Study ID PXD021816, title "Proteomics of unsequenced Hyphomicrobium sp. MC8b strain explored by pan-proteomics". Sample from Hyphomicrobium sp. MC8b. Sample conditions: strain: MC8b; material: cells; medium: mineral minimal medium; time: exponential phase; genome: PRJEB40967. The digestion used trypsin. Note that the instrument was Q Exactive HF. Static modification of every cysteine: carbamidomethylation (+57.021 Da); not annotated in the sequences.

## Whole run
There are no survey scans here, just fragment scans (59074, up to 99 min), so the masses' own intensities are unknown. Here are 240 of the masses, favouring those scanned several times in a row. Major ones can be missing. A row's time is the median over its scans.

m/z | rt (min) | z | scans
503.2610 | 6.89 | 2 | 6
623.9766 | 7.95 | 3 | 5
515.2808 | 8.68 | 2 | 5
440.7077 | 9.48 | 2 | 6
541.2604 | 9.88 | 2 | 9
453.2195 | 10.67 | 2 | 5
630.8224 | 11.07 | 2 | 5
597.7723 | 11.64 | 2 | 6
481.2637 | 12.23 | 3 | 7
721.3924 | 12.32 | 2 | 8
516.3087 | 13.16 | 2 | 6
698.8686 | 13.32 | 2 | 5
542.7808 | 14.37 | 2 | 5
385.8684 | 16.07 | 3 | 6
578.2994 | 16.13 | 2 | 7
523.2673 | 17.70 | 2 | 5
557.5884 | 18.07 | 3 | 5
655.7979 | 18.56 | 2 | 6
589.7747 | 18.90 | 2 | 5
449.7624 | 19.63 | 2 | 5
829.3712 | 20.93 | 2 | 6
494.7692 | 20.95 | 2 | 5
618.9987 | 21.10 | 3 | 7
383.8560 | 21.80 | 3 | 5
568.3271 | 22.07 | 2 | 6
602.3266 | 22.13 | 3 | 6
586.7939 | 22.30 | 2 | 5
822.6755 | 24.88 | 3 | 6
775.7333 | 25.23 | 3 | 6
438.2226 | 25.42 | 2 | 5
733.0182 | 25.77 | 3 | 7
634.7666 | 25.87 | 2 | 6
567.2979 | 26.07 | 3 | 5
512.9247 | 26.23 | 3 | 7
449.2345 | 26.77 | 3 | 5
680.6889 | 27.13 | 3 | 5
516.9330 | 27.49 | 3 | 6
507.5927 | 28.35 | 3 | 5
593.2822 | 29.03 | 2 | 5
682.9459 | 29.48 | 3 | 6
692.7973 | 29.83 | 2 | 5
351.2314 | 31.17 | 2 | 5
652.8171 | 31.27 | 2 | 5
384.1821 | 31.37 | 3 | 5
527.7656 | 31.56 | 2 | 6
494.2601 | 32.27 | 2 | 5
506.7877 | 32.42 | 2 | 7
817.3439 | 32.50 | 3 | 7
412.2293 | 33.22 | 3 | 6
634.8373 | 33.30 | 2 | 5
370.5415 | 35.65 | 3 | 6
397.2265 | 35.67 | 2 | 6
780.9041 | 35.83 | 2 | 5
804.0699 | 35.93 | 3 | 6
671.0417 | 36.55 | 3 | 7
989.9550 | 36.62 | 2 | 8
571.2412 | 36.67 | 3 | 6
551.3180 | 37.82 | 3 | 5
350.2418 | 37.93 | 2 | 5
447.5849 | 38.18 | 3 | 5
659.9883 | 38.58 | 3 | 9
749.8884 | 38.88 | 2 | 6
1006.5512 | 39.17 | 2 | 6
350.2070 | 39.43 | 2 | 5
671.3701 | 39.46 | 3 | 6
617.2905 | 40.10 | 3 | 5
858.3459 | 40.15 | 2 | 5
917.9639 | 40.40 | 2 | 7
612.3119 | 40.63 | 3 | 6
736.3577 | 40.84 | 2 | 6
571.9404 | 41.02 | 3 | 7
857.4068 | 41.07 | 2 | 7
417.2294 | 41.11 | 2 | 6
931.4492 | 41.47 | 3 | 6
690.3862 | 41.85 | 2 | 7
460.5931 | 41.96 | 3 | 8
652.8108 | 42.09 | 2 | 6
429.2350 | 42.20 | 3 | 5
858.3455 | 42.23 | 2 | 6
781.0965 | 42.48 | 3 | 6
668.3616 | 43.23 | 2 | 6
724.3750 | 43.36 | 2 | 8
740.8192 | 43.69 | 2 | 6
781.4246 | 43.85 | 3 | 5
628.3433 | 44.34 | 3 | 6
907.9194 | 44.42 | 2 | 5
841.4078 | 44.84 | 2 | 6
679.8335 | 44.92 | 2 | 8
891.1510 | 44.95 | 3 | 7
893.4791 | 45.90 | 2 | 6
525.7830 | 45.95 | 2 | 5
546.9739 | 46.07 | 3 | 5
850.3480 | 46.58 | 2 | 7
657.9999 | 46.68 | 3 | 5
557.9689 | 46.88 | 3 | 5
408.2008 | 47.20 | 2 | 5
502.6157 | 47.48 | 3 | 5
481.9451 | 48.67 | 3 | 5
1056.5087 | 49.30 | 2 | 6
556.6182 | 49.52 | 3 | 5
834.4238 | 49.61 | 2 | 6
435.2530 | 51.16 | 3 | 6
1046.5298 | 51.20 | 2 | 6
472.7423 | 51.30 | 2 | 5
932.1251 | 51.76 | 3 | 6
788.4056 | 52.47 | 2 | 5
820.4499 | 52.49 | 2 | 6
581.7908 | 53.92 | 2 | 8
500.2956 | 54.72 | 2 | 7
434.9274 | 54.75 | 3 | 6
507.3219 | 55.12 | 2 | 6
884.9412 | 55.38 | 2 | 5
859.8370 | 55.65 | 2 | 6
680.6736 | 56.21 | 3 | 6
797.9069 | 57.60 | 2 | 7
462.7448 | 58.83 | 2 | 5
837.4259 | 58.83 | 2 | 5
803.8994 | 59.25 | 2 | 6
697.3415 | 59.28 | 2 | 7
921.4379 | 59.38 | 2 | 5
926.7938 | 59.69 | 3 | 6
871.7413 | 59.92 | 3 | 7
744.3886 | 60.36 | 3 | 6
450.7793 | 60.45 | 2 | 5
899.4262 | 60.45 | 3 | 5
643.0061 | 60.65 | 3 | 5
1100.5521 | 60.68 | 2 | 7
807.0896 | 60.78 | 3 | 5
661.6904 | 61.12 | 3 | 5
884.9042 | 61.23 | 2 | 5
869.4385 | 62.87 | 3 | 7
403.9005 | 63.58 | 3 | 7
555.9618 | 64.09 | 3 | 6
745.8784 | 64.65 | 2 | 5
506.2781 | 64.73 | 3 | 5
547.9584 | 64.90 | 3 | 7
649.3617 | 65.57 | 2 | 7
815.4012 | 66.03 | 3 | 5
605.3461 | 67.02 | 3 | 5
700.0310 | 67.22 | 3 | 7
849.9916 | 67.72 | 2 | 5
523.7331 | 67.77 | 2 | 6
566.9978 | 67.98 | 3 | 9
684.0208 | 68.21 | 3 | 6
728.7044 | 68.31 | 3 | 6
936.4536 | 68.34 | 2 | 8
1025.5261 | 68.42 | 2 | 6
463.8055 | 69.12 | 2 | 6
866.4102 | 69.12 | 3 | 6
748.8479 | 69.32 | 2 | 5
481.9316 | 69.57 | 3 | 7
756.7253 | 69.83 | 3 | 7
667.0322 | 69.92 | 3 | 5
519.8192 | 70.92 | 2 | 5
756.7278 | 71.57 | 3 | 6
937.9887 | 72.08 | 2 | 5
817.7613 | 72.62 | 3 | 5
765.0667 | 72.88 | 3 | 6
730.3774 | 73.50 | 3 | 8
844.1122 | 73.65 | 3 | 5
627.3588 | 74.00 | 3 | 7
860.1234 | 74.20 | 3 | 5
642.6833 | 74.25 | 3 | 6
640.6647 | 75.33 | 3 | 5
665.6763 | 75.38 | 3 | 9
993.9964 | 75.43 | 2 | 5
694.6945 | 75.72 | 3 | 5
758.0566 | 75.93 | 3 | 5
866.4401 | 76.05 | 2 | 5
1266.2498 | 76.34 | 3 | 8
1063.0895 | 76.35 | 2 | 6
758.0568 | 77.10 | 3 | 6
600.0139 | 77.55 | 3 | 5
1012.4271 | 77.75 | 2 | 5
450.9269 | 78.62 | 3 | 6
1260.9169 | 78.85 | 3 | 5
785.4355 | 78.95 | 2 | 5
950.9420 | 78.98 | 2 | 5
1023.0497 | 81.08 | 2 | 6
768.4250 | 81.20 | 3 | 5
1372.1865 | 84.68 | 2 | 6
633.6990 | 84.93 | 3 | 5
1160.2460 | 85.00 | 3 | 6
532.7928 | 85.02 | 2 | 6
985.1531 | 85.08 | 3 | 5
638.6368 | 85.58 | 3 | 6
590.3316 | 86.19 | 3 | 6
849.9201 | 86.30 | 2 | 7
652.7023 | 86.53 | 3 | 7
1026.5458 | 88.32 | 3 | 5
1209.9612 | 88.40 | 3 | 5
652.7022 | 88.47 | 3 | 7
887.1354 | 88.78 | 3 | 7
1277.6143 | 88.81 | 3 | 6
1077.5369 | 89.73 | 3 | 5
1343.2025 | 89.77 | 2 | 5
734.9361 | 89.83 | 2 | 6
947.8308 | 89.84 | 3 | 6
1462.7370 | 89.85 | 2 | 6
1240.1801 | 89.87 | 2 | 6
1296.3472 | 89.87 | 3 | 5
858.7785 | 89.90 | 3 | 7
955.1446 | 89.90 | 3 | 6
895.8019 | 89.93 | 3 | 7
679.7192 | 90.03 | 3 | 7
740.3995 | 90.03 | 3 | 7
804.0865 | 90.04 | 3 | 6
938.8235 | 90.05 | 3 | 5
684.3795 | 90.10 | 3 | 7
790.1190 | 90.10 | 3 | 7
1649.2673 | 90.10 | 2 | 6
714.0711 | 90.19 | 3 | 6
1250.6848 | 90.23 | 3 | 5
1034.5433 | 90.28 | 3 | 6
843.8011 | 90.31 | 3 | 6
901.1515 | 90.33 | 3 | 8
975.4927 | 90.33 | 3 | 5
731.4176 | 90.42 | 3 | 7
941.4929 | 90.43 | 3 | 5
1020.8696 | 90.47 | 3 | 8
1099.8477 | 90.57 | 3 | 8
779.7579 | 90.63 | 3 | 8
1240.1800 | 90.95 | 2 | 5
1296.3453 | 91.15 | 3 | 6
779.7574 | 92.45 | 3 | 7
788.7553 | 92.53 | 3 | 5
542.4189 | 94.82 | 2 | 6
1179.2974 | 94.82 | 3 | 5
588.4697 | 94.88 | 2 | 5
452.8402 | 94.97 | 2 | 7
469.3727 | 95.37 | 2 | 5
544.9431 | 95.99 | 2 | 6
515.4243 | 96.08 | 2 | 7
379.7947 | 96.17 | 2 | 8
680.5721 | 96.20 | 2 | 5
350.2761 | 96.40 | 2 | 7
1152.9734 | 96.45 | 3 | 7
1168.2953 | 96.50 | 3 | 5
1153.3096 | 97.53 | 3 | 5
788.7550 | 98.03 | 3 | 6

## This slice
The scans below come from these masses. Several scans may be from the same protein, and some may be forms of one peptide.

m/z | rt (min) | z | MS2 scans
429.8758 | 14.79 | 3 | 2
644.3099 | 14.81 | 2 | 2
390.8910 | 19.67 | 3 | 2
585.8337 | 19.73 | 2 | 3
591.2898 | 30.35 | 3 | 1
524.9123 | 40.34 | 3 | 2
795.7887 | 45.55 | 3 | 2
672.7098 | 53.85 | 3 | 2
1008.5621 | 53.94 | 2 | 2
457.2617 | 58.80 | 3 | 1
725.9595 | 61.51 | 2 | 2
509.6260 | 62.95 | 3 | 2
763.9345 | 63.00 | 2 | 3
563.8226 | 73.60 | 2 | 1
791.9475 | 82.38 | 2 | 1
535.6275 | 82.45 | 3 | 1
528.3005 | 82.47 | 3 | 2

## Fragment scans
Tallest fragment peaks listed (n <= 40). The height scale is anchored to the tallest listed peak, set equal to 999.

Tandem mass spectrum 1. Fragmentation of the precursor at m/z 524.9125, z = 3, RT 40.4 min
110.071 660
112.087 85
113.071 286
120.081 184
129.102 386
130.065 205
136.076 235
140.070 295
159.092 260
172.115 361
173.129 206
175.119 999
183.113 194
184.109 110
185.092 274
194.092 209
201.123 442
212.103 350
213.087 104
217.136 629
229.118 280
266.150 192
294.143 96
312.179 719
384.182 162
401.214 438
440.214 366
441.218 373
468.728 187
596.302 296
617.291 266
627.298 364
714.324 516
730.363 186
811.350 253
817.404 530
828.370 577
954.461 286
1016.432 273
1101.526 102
First choice: QTVEVGMNSWEHR
Certainty: high
Ions assigned:
110.071 660 Imm-H
112.087 85 Imm-R-NH3
113.071 286 unknown
120.081 184 unknown
129.102 386 unknown
130.065 205 unknown
136.076 235 unknown
140.070 295 unknown
159.092 260 Imm-W
172.115 361 unknown
173.129 206 internal-TV-CO
175.119 999 y1
183.113 194 internal-TV-H2O
184.109 110 unknown
185.092 274 unknown
194.092 209 unknown
201.123 442 internal-TV
212.103 350 b2-H2O
213.087 104 b2-NH3
217.136 629 unknown
229.118 280 internal-VE
266.150 192 unknown
294.143 96 unknown
312.179 719 y2
384.182 162 unknown
401.214 438 unknown
440.214 366 b4-H2O
441.218 373 y3
468.728 187 unknown
596.302 296 b6-H2O
617.291 266 unknown
627.298 364 y4
714.324 516 y5
730.363 186 unknown
811.350 253 y6-NH3
817.404 530 unknown
828.370 577 y6
954.461 286 unknown
1016.432 273 y8
1101.526 102 unknown

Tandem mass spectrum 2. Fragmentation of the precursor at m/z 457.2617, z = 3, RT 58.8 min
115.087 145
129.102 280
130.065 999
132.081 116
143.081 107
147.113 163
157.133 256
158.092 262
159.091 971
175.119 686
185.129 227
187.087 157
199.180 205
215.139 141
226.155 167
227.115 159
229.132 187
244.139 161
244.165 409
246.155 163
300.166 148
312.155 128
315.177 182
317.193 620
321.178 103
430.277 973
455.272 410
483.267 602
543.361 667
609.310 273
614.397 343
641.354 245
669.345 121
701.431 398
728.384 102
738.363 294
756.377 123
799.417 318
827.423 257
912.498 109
First choice: SRAPAWSALIAAR
Certainty: high
Ions assigned:
115.087 145 internal-AA-CO
129.102 280 unknown
130.065 999 unknown
132.081 116 unknown
143.081 107 internal-AA
147.113 163 unknown
157.133 256 internal-AL-CO
158.092 262 b3++
159.091 971 Imm-W
175.119 686 y1
185.129 227 internal-AL
187.087 157 unknown
199.180 205 unknown
215.139 141 unknown
226.155 167 unknown
227.115 159 b2-NH3
229.132 187 y2-NH3
244.139 161 b2
244.165 409 unknown
246.155 163 y2
300.166 148 y3-NH3
312.155 128 unknown
315.177 182 b3
317.193 620 y3
321.178 103 unknown
430.277 973 y4
455.272 410 a5
483.267 602 b5
543.361 667 y5
609.310 273 unknown
614.397 343 y6
641.354 245 a6
669.345 121 b6
701.431 398 y7
728.384 102 a7
738.363 294 b7-H2O
756.377 123 b7
799.417 318 a8
827.423 257 b8
912.498 109 unknown

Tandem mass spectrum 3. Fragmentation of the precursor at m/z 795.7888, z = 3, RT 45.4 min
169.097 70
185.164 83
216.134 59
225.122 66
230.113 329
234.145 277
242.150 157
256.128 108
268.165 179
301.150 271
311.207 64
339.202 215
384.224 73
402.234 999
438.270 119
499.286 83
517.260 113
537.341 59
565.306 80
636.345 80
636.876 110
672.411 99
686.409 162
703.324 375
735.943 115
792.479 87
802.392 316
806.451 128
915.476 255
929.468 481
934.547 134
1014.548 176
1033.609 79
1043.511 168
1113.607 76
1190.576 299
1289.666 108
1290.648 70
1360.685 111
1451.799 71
First choice: LQKEHGLKPGLAVVLVGEDPASK
Certainty: high
Ions assigned:
169.097 70 internal-PA
185.164 83 unknown
216.134 59 y2-H2O
225.122 66 b2-NH3
230.113 329 unknown
234.145 277 y2
242.150 157 b2
256.128 108 internal-PAS
268.165 179 internal-PGL
301.150 271 unknown
311.207 64 unknown
339.202 215 internal-PGLA
384.224 73 y4-H2O
402.234 999 y4
438.270 119 internal-PGLAV
499.286 83 b4
517.260 113 y5
537.341 59 internal-PGLAVV
565.306 80 unknown
636.345 80 b5
636.876 110 b12++
672.411 99 unknown
686.409 162 b13++
703.324 375 y7
735.943 115 b14++
792.479 87 b15++
802.392 316 y8
806.451 128 b7
915.476 255 y9
929.468 481 unknown
934.547 134 b8
1014.548 176 y10
1033.609 79 unknown
1043.511 168 unknown
1113.607 76 y11
1190.576 299 unknown
1289.666 108 unknown
1290.648 70 unknown
1360.685 111 unknown
1451.799 71 y15

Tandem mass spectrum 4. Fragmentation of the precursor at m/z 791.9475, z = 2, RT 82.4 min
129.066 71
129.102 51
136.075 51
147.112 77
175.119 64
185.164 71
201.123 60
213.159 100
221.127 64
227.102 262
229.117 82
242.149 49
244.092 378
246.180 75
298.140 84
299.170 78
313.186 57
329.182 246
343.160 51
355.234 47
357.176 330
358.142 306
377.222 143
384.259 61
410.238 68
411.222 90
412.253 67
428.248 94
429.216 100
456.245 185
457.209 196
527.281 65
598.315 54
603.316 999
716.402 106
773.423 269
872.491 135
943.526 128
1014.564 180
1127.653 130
First choice: GADLVIAAVGIPEMVK
Certainty: high
Ions assigned:
129.066 71 b2
129.102 51 y1-H2O
136.075 51 unknown
147.112 77 y1
175.119 64 unknown
185.164 71 internal-LV-CO
201.123 60 internal-DL-CO
213.159 100 internal-LV
221.127 64 unknown
227.102 262 internal-PE
229.117 82 internal-DL
242.149 49 internal-AAV
244.092 378 b3
246.180 75 y2
298.140 84 unknown
299.170 78 internal-AAVG
313.186 57 unknown
329.182 246 a4
343.160 51 unknown
355.234 47 internal-VIAA
357.176 330 b4
358.142 306 internal-PEM
377.222 143 y3
384.259 61 unknown
410.238 68 unknown
411.222 90 unknown
412.253 67 unknown
428.248 94 a5
429.216 100 unknown
456.245 185 b5
457.209 196 internal-PEMV
527.281 65 unknown
598.315 54 unknown
603.316 999 y5
716.402 106 y6
773.423 269 y7
872.491 135 y8
943.526 128 y9
1014.564 180 y10
1127.653 130 y11

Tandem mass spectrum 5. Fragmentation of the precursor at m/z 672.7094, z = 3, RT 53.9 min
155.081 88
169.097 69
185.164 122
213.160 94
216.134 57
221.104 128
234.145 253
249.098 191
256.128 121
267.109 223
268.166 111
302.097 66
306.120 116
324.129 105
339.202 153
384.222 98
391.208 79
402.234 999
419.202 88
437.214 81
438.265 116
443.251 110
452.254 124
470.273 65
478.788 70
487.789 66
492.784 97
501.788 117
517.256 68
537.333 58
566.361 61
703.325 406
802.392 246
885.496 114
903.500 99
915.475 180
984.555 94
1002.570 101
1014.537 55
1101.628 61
Compared with scan 3, this peptide measures about 369.24 Da lighter. The peaks in common include that scan's y2, y4, y5, y7, y8, y9 and y10. Shifted by that mass, divided by the ion's charge: that scan's b5 to 267.109 (b2 here), b7 to 437.214 (b4 here), b12++ to 452.254 (b9++ here), b13++ to 501.788 (b10++ here).
First choice: EHGLKPGLAVVLVGEDPASK
Certainty: high
Ions assigned:
155.081 88 internal-PG
169.097 69 internal-PA
185.164 122 internal-VL-CO
213.160 94 internal-VL
216.134 57 y2-H2O
221.104 128 unknown
234.145 253 y2
249.098 191 b2-H2O
256.128 121 internal-PAS
267.109 223 b2
268.166 111 internal-PGL
302.097 66 internal-GED
306.120 116 b3-H2O
324.129 105 b3
339.202 153 internal-PGLA
384.222 98 y4-H2O
391.208 79 unknown
402.234 999 y4
419.202 88 b4-H2O
437.214 81 b4
438.265 116 unknown
443.251 110 b9-H2O++
452.254 124 b9++
470.273 65 unknown
478.788 70 unknown
487.789 66 unknown
492.784 97 b10-H2O++
501.788 117 b10++
517.256 68 y5
537.333 58 unknown
566.361 61 unknown
703.325 406 y7
802.392 246 y8
885.496 114 b9-H2O
903.500 99 b9
915.475 180 y9
984.555 94 b10-H2O
1002.570 101 b10
1014.537 55 y10
1101.628 61 b11

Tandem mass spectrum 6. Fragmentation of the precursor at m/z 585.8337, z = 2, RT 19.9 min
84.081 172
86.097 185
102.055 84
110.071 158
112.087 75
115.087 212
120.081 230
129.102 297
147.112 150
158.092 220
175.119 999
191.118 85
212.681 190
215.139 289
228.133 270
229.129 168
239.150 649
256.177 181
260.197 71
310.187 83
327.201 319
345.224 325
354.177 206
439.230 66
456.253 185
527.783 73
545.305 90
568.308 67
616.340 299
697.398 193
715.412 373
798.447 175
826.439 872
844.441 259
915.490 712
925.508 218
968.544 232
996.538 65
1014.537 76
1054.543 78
First choice: VRAEVAAEVAR
Certainty: high
Ions assigned:
84.081 172 unknown
86.097 185 unknown
102.055 84 Imm-E
110.071 158 unknown
112.087 75 Imm-R-NH3
115.087 212 unknown
120.081 230 unknown
129.102 297 unknown
147.112 150 unknown
158.092 220 y1-NH3
175.119 999 y1
191.118 85 unknown
212.681 190 unknown
215.139 289 unknown
228.133 270 unknown
229.129 168 y2-NH3
239.150 649 b2-NH3
256.177 181 b2
260.197 71 unknown
310.187 83 b3-NH3
327.201 319 unknown
345.224 325 y3
354.177 206 unknown
439.230 66 b4-NH3
456.253 185 b4
527.783 73 y10-NH3++
545.305 90 y5
568.308 67 unknown
616.340 299 y6
697.398 193 b7
715.412 373 y7
798.447 175 a8
826.439 872 b8
844.441 259 y8
915.490 712 y9
925.508 218 b9
968.544 232 a10
996.538 65 b10
1014.537 76 unknown
1054.543 78 unknown

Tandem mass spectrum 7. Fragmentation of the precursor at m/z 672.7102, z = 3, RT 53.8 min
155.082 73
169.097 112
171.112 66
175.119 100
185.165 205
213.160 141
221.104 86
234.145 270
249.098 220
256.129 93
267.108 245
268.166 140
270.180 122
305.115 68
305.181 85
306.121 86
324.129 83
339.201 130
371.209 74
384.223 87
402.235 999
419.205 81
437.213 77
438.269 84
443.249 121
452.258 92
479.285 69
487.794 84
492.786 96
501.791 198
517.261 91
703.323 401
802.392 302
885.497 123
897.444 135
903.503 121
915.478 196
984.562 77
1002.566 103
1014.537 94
Same precursor as scan 5 and at about the same time. Recurring here: scan 5's b10++, y2, y4, y5, y7, y8, y9 and y10.
First choice: EHGLKPGLAVVLVGEDPASK
Certainty: high
Ions assigned:
155.082 73 internal-PG
169.097 112 internal-PA
171.112 66 internal-GL
175.119 100 unknown
185.165 205 internal-VL-CO
213.160 141 internal-VL
221.104 86 unknown
234.145 270 y2
249.098 220 b2-H2O
256.129 93 internal-PAS
267.108 245 b2
268.166 140 internal-PGL
270.180 122 internal-AVV
305.115 68 unknown
305.181 85 y3
306.121 86 b3-H2O
324.129 83 b3
339.201 130 internal-PGLA
371.209 74 unknown
384.223 87 y4-H2O
402.235 999 y4
419.205 81 b4-H2O
437.213 77 b4
438.269 84 internal-PGLAV
443.249 121 b9-H2O++
452.258 92 b9++
479.285 69 unknown
487.794 84 unknown
492.786 96 b10-H2O++
501.791 198 b10++
517.261 91 y5
703.323 401 y7
802.392 302 y8
885.497 123 b9-H2O
897.444 135 unknown
903.503 121 b9
915.478 196 y9
984.562 77 b10-H2O
1002.566 103 b10
1014.537 94 y10

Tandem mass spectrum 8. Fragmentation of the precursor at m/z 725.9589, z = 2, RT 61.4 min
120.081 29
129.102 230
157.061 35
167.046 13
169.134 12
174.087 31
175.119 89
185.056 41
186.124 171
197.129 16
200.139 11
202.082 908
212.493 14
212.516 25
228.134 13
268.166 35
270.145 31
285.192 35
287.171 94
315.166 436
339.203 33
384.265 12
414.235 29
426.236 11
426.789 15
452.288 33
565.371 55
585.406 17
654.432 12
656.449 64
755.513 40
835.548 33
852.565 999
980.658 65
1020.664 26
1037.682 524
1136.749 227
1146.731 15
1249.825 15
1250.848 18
First choice: SNIVGKPVAALLLR
Certainty: high
Ions assigned:
120.081 29 unknown
129.102 230 unknown
157.061 35 unknown
167.046 13 unknown
169.134 12 internal-PV-CO
174.087 31 a2
175.119 89 y1
185.056 41 b2-NH3
186.124 171 internal-GK
197.129 16 internal-PV
200.139 11 internal-NI-CO
202.082 908 b2
212.493 14 unknown
212.516 25 unknown
228.134 13 internal-NI
268.166 35 internal-PVA
270.145 31 unknown
285.192 35 internal-VGK
287.171 94 a3
315.166 436 b3
339.203 33 internal-PVAA
384.265 12 unknown
414.235 29 b4
426.236 11 unknown
426.789 15 y8++
452.288 33 internal-PVAAL
565.371 55 internal-PVAALL
585.406 17 y5
654.432 12 unknown
656.449 64 y6
755.513 40 y7
835.548 33 unknown
852.565 999 y8
980.658 65 y9
1020.664 26 y10-NH3
1037.682 524 y10
1136.749 227 y11
1146.731 15 unknown
1249.825 15 y12
1250.848 18 unknown

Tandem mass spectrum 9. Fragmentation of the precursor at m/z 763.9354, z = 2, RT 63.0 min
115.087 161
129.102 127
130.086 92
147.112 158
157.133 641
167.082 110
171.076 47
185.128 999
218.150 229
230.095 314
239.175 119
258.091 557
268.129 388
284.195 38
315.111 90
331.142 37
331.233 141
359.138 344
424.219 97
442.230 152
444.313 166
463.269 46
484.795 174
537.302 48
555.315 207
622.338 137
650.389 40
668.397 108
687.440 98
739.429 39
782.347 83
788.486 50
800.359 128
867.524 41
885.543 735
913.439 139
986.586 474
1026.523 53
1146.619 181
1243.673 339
First choice: ALVPCTPTGSVILAK
Certainty: high
Ions assigned:
115.087 161 unknown
129.102 127 y1-H2O
130.086 92 y1-NH3
147.112 158 y1
157.133 641 a2
167.082 110 unknown
171.076 47 unknown
185.128 999 b2
218.150 229 y2
230.095 314 internal-PC-CO
239.175 119 unknown
258.091 557 internal-PC
268.129 388 unknown
284.195 38 b3
315.111 90 unknown
331.142 37 unknown
331.233 141 y3
359.138 344 internal-PCT
424.219 97 unknown
442.230 152 internal-PTGSV
444.313 166 y4
463.269 46 unknown
484.795 174 y10-H2O++
537.302 48 unknown
555.315 207 internal-PTGSVI
622.338 137 y12++
650.389 40 unknown
668.397 108 unknown
687.440 98 y7
739.429 39 unknown
782.347 83 unknown
788.486 50 y8
800.359 128 unknown
867.524 41 y9-H2O
885.543 735 y9
913.439 139 unknown
986.586 474 y10
1026.523 53 unknown
1146.619 181 y11
1243.673 339 y12

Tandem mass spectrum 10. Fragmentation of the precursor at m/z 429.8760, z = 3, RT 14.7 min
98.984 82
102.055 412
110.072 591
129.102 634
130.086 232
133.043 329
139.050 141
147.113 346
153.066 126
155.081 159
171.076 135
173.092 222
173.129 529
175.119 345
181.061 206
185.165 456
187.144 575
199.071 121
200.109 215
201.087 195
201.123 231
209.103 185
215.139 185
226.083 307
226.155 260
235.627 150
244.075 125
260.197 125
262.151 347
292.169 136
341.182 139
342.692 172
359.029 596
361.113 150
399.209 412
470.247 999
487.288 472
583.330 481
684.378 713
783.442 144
First choice: ENCTVTIAHSR
Certainty: high
Ions assigned:
98.984 82 unknown
102.055 412 a1
110.072 591 Imm-H
129.102 634 unknown
130.086 232 unknown
133.043 329 Imm-C(cam)
139.050 141 unknown
147.113 346 unknown
153.066 126 unknown
155.081 159 unknown
171.076 135 unknown
173.092 222 unknown
173.129 529 internal-TV-CO
175.119 345 y1
181.061 206 unknown
185.165 456 unknown
187.144 575 internal-TI-CO
199.071 121 unknown
200.109 215 y3++
201.087 195 unknown
201.123 231 internal-TV
209.103 185 internal-AH
215.139 185 internal-TI
226.083 307 b2-H2O
226.155 260 unknown
235.627 150 y4++
244.075 125 unknown
260.197 125 unknown
262.151 347 y2
292.169 136 y5++
341.182 139 unknown
342.692 172 y6++
359.029 596 unknown
361.113 150 unknown
399.209 412 y3
470.247 999 y4
487.288 472 unknown
583.330 481 y5
684.378 713 y6
783.442 144 y7

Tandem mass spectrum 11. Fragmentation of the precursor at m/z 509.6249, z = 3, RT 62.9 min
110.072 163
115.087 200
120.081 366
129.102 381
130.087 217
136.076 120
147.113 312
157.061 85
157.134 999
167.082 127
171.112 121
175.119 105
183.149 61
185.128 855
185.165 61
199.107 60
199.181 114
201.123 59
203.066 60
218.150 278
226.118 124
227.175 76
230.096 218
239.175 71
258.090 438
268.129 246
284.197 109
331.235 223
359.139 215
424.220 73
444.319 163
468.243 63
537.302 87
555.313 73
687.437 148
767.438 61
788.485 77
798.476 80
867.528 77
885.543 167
The same neutral mass as scan 9, in a different charge state and at about the same time. Shared peaks include scan 9's b3, y1, y2, y3, y4, y7, y8 and y9.
First choice: ALVPCTPTGSVILAK
Certainty: high
Ions assigned:
110.072 163 unknown
115.087 200 unknown
120.081 366 unknown
129.102 381 y1-H2O
130.087 217 y1-NH3
136.076 120 unknown
147.113 312 y1
157.061 85 unknown
157.134 999 a2
167.082 127 unknown
171.112 121 internal-TP-CO
175.119 105 unknown
183.149 61 unknown
185.128 855 b2
185.165 61 unknown
199.107 60 internal-TP
199.181 114 internal-IL-CO
201.123 59 y2-NH3
203.066 60 unknown
218.150 278 y2
226.118 124 unknown
227.175 76 internal-IL
230.096 218 internal-PC-CO
239.175 71 unknown
258.090 438 internal-PC
268.129 246 unknown
284.197 109 b3
331.235 223 y3
359.139 215 internal-PCT
424.220 73 unknown
444.319 163 y4
468.243 63 unknown
537.302 87 unknown
555.313 73 internal-PTGSVI
687.437 148 y7
767.438 61 unknown
788.485 77 y8
798.476 80 unknown
867.528 77 y9-H2O
885.543 167 y9

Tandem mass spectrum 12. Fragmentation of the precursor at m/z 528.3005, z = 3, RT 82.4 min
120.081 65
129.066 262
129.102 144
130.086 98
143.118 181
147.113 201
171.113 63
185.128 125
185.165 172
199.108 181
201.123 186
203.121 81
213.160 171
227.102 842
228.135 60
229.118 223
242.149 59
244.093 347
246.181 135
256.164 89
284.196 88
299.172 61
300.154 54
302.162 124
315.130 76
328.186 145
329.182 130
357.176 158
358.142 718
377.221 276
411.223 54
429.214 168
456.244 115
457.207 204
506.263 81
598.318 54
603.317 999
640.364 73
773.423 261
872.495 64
Same neutral mass as scan 4, in a different charge state and at about the same time. The peaks in common include scan 4's b4, b5, y1, y2, y3, y5, y7 and y8.
First choice: GADLVIAAVGIPEMVK
Certainty: high
Ions assigned:
120.081 65 unknown
129.066 262 b2
129.102 144 y1-H2O
130.086 98 y1-NH3
143.118 181 internal-AV-CO
147.113 201 y1
171.113 63 internal-AV
185.128 125 internal-IA
185.165 172 internal-LV-CO
199.108 181 internal-PE-CO
201.123 186 internal-DL-CO
203.121 81 unknown
213.160 171 internal-LV
227.102 842 internal-PE
228.135 60 internal-AVG
229.118 223 internal-DL
242.149 59 internal-AAV
244.093 347 b3
246.181 135 y2
256.164 89 internal-IAA
284.196 88 internal-VIA
299.172 61 internal-AAVG
300.154 54 internal-ADL
302.162 124 y5++
315.130 76 unknown
328.186 145 internal-DLV
329.182 130 a4
357.176 158 b4
358.142 718 internal-PEM
377.221 276 y3
411.223 54 unknown
429.214 168 unknown
456.244 115 b5
457.207 204 unknown
506.263 81 y4
598.318 54 unknown
603.317 999 y5
640.364 73 b7
773.423 261 y7
872.495 64 y8

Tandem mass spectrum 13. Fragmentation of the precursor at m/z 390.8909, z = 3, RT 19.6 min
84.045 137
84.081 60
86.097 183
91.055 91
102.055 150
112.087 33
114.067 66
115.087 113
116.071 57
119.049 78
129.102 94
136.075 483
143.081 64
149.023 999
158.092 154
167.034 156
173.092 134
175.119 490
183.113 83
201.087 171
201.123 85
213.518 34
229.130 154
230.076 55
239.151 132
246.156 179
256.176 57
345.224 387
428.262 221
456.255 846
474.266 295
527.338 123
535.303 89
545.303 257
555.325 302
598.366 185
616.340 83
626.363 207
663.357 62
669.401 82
Same neutral mass as scan 6, in a different charge state and at about the same time. Recurring here: that scan's b2, b4, y1, y3, y5 and y6.
First choice: VRAEVAAEVAR
Certainty: high
Ions assigned:
84.045 137 Imm-E-H2O
84.081 60 unknown
86.097 183 unknown
91.055 91 unknown
102.055 150 Imm-E
112.087 33 Imm-R-NH3
114.067 66 unknown
115.087 113 internal-AA-CO
116.071 57 unknown
119.049 78 unknown
129.102 94 unknown
136.075 483 unknown
143.081 64 internal-AA
149.023 999 unknown
158.092 154 y1-NH3
167.034 156 unknown
173.092 134 internal-AE-CO
175.119 490 y1
183.113 83 unknown
201.087 171 internal-AE
201.123 85 unknown
213.518 34 unknown
229.130 154 y2-NH3
230.076 55 unknown
239.151 132 b2-NH3
246.156 179 y2
256.176 57 b2
345.224 387 y3
428.262 221 a4
456.255 846 b4
474.266 295 y4
527.338 123 unknown
535.303 89 unknown
545.303 257 y5
555.325 302 b5
598.366 185 a6
616.340 83 y6
626.363 207 b6
663.357 62 unknown
669.401 82 unknown

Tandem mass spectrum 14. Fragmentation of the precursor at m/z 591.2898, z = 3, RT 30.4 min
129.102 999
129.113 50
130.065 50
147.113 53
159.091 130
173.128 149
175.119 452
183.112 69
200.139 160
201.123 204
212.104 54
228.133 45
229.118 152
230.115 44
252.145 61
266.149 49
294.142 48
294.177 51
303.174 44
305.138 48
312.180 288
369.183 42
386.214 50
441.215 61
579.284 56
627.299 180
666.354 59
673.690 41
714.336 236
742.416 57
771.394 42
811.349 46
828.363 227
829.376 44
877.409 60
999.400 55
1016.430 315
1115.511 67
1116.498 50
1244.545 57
Against scan 1, the neutral mass is about 199.13 Da heavier. The peaks in common include scan 1's y1, y2, y3, y4, y5, y6 and y8.
First choice: AKQTVEVGMNSWEHR
Certainty: high
Ions assigned:
129.102 999 unknown
129.113 50 Imm-R
130.065 50 unknown
147.113 53 unknown
159.091 130 Imm-W
173.128 149 internal-TV-CO
175.119 452 y1
183.112 69 b2-NH3
200.139 160 b2
201.123 204 internal-TV
212.104 54 internal-QT-H2O
228.133 45 unknown
229.118 152 internal-VE
230.115 44 internal-QT
252.145 61 unknown
266.149 49 unknown
294.142 48 unknown
294.177 51 unknown
303.174 44 unknown
305.138 48 unknown
312.180 288 y2
369.183 42 unknown
386.214 50 unknown
441.215 61 y3
579.284 56 unknown
627.299 180 y4
666.354 59 unknown
673.690 41 unknown
714.336 236 y5
742.416 57 unknown
771.394 42 unknown
811.349 46 y6-NH3
828.363 227 y6
829.376 44 unknown
877.409 60 unknown
999.400 55 y8-NH3
1016.430 315 y8
1115.511 67 y9
1116.498 50 unknown
1244.545 57 y10

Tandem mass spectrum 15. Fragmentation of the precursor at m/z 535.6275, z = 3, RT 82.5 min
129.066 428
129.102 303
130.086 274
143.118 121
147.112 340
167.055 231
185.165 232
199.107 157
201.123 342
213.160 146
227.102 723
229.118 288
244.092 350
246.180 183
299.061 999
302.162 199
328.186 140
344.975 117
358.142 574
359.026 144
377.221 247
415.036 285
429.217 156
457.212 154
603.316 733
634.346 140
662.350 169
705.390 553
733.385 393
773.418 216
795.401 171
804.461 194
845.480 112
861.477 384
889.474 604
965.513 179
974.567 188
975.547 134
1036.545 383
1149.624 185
First choice: none found

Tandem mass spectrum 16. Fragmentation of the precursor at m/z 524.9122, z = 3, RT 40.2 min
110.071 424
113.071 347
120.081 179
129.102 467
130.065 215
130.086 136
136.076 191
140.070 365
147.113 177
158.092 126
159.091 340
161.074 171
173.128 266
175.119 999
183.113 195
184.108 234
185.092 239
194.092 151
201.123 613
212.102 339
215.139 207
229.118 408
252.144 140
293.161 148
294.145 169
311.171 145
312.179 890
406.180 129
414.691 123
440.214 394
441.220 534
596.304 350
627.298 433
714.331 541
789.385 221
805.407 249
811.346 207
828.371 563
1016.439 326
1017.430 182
The same precursor as scan 1 and at about the same time. The peaks in common include that scan's y1, y2, y3, y4, y5, y6 and y8.
First choice: QTVEVGMNSWEHR
Certainty: high
Ions assigned:
110.071 424 Imm-H
113.071 347 unknown
120.081 179 unknown
129.102 467 unknown
130.065 215 unknown
130.086 136 unknown
136.076 191 unknown
140.070 365 unknown
147.113 177 unknown
158.092 126 y1-NH3
159.091 340 Imm-W
161.074 171 unknown
173.128 266 internal-TV-CO
175.119 999 y1
183.113 195 internal-TV-H2O
184.108 234 unknown
185.092 239 unknown
194.092 151 unknown
201.123 613 internal-TV
212.102 339 b2-H2O
215.139 207 unknown
229.118 408 internal-VE
252.144 140 unknown
293.161 148 unknown
294.145 169 unknown
311.171 145 b3-H2O
312.179 890 y2
406.180 129 y6-NH3++
414.691 123 y6++
440.214 394 b4-H2O
441.220 534 y3
596.304 350 b6-H2O
627.298 433 y4
714.331 541 y5
789.385 221 unknown
805.407 249 unknown
811.346 207 y6-NH3
828.371 563 y6
1016.439 326 y8
1017.430 182 unknown

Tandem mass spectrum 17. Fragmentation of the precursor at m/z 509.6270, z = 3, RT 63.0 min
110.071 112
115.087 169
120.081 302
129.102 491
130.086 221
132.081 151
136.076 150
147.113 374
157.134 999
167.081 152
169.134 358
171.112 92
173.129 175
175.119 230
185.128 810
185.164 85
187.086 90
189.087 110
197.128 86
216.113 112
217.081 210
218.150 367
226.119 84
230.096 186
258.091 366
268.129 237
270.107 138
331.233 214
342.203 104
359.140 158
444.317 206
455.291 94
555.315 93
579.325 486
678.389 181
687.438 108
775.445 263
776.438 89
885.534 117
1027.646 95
Same neutral mass as scan 9, in a different charge state and at about the same time. Recurring here: scan 9's b2, y1, y2, y3, y4, y7 and y9.
First choice: ALVPCTPTGSVILAK
Certainty: high
Ions assigned:
110.071 112 unknown
115.087 169 unknown
120.081 302 unknown
129.102 491 y1-H2O
130.086 221 y1-NH3
132.081 151 unknown
136.076 150 unknown
147.113 374 y1
157.134 999 a2
167.081 152 unknown
169.134 358 unknown
171.112 92 unknown
173.129 175 unknown
175.119 230 unknown
185.128 810 b2
185.164 85 unknown
187.086 90 unknown
189.087 110 unknown
197.128 86 unknown
216.113 112 unknown
217.081 210 unknown
218.150 367 y2
226.119 84 unknown
230.096 186 unknown
258.091 366 unknown
268.129 237 unknown
270.107 138 unknown
331.233 214 y3
342.203 104 unknown
359.140 158 internal-PCT
444.317 206 y4
455.291 94 unknown
555.315 93 internal-PTGSVI
579.325 486 unknown
678.389 181 unknown
687.438 108 y7
775.445 263 unknown
776.438 89 unknown
885.534 117 y9
1027.646 95 unknown

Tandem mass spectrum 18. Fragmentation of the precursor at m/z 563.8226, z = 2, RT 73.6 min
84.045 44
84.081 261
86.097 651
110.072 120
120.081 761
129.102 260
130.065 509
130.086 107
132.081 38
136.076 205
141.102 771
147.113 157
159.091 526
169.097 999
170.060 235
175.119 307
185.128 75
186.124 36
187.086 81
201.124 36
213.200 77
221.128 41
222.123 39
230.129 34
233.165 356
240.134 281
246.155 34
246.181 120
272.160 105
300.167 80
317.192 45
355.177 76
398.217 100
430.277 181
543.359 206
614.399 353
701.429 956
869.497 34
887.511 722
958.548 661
Against scan 2, the neutral mass is about 243.13 Da lighter. The peaks in common include scan 2's y1, y2, y3, y4, y5, y6 and y7. Moved by the same mass: that scan's b5 to 240.134 (b3 here).
First choice: APAWSALIAAR
Certainty: high
Ions assigned:
84.045 44 unknown
84.081 261 unknown
86.097 651 Imm-L/I
110.072 120 unknown
120.081 761 unknown
129.102 260 unknown
130.065 509 unknown
130.086 107 unknown
132.081 38 unknown
136.076 205 unknown
141.102 771 a2
147.113 157 unknown
159.091 526 Imm-W
169.097 999 b2
170.060 235 unknown
175.119 307 y1
185.128 75 internal-AL
186.124 36 unknown
187.086 81 unknown
201.124 36 unknown
213.200 77 unknown
221.128 41 unknown
222.123 39 b3-H2O
230.129 34 unknown
233.165 356 unknown
240.134 281 b3
246.155 34 y2
246.181 120 unknown
272.160 105 internal-SAL
300.167 80 y3-NH3
317.192 45 y3
355.177 76 internal-PAW
398.217 100 unknown
430.277 181 y4
543.359 206 y5
614.399 353 y6
701.429 956 y7
869.497 34 y8-H2O
887.511 722 y8
958.548 661 y9

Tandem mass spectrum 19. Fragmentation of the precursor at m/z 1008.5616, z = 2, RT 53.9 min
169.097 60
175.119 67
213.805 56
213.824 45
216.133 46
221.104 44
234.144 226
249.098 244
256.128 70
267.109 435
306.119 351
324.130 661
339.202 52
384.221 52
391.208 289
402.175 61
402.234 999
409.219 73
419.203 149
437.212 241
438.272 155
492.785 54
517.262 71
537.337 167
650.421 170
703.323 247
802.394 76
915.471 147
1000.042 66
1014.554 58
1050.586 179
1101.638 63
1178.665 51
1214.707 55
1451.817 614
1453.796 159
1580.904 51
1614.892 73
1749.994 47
The same neutral mass as scan 7, in a different charge state and at about the same time. Recurring here: scan 7's b4, y2, y4, y5, y7, y8, y9 and y10.
First choice: EHGLKPGLAVVLVGEDPASK
Certainty: high
Ions assigned:
169.097 60 internal-PA
175.119 67 unknown
213.805 56 unknown
213.824 45 unknown
216.133 46 y2-H2O
221.104 44 unknown
234.144 226 y2
249.098 244 b2-H2O
256.128 70 internal-PAS
267.109 435 b2
306.119 351 b3-H2O
324.130 661 b3
339.202 52 internal-PGLA
384.221 52 y4-H2O
391.208 289 unknown
402.175 61 unknown
402.234 999 y4
409.219 73 a4
419.203 149 b4-H2O
437.212 241 b4
438.272 155 internal-PGLAV
492.785 54 b10-H2O++
517.262 71 y5
537.337 167 internal-PGLAVV
650.421 170 unknown
703.323 247 y7
802.394 76 y8
915.471 147 y9
1000.042 66 p-NH3++
1014.554 58 y10
1050.586 179 unknown
1101.638 63 b11
1178.665 51 unknown
1214.707 55 unknown
1451.817 614 y15
1453.796 159 unknown
1580.904 51 unknown
1614.892 73 b16
1749.994 47 y18

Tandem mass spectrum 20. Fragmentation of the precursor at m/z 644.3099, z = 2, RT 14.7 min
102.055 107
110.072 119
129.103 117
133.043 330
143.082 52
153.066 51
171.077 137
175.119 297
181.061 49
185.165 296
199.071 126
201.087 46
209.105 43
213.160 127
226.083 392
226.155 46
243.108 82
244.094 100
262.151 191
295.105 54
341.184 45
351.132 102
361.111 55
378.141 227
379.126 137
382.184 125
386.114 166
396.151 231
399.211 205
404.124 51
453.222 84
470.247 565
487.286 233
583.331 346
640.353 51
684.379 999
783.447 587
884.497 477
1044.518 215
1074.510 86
Same neutral mass as scan 10, in a different charge state and at about the same time. The peaks in common include scan 10's y1, y2, y3, y4, y5, y6 and y7.
First choice: ENCTVTIAHSR
Certainty: high
Ions assigned:
102.055 107 a1
110.072 119 Imm-H
129.103 117 unknown
133.043 330 Imm-C(cam)
143.082 52 unknown
153.066 51 unknown
171.077 137 unknown
175.119 297 y1
181.061 49 unknown
185.165 296 unknown
199.071 126 unknown
201.087 46 unknown
209.105 43 internal-AH
213.160 127 unknown
226.083 392 b2-H2O
226.155 46 unknown
243.108 82 unknown
244.094 100 b2
262.151 191 y2
295.105 54 unknown
341.184 45 unknown
351.132 102 unknown
361.111 55 unknown
378.141 227 unknown
379.126 137 unknown
382.184 125 y3-NH3
386.114 166 b3-H2O
396.151 231 unknown
399.211 205 y3
404.124 51 b3
453.222 84 y4-NH3
470.247 565 y4
487.286 233 unknown
583.331 346 y5
640.353 51 unknown
684.379 999 y6
783.447 587 y7
884.497 477 y8
1044.518 215 y9
1074.510 86 unknown

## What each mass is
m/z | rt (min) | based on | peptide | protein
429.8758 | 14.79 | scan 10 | ENCTVTIAHSR | folD
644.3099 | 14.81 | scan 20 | ENCTVTIAHSR | folD
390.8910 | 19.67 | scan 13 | VRAEVAAEVAR | folD
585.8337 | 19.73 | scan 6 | VRAEVAAEVAR | folD
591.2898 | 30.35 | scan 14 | AKQTVEVGMNSWEHR | folD
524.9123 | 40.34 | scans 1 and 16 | QTVEVGMNSWEHR | folD
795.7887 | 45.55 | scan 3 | LQKEHGLKPGLAVVLVGEDPASK | folD
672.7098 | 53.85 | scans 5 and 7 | EHGLKPGLAVVLVGEDPASK | folD
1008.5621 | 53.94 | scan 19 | EHGLKPGLAVVLVGEDPASK | folD
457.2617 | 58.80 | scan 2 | SRAPAWSALIAAR | Group 1 glycosyl transferase (N0B7T1)
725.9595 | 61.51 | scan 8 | SNIVGKPVAALLLR | folD
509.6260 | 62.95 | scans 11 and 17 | ALVPCTPTGSVILAK | folD
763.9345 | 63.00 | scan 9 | ALVPCTPTGSVILAK | folD
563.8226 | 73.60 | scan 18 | APAWSALIAAR | Group 1 glycosyl transferase (N0B7T1)
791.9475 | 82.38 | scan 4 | GADLVIAAVGIPEMVK | folD
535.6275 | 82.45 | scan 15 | unassigned | -
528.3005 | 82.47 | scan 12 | GADLVIAAVGIPEMVK | folD

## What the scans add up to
- Scans 1, 3, 4, 5, 6, 7, 8, 9, 10, 11, 12, 13, 14, 16, 17, 19 and 20: 9 peptides of Bifunctional protein FolD (folD, A0A1I7NS64, Hyphomicrobium facile). These scans cover residues 16-49, 56-70, 138-152, 169-193 and 203-218 of its 295 residues.
- Scans 2 and 18: 2 peptides of Group 1 glycosyl transferase (HYPDE_24478, N0B7T1, Hyphomicrobium denitrificans). These scans cover residues 94-106 of its 401 residues.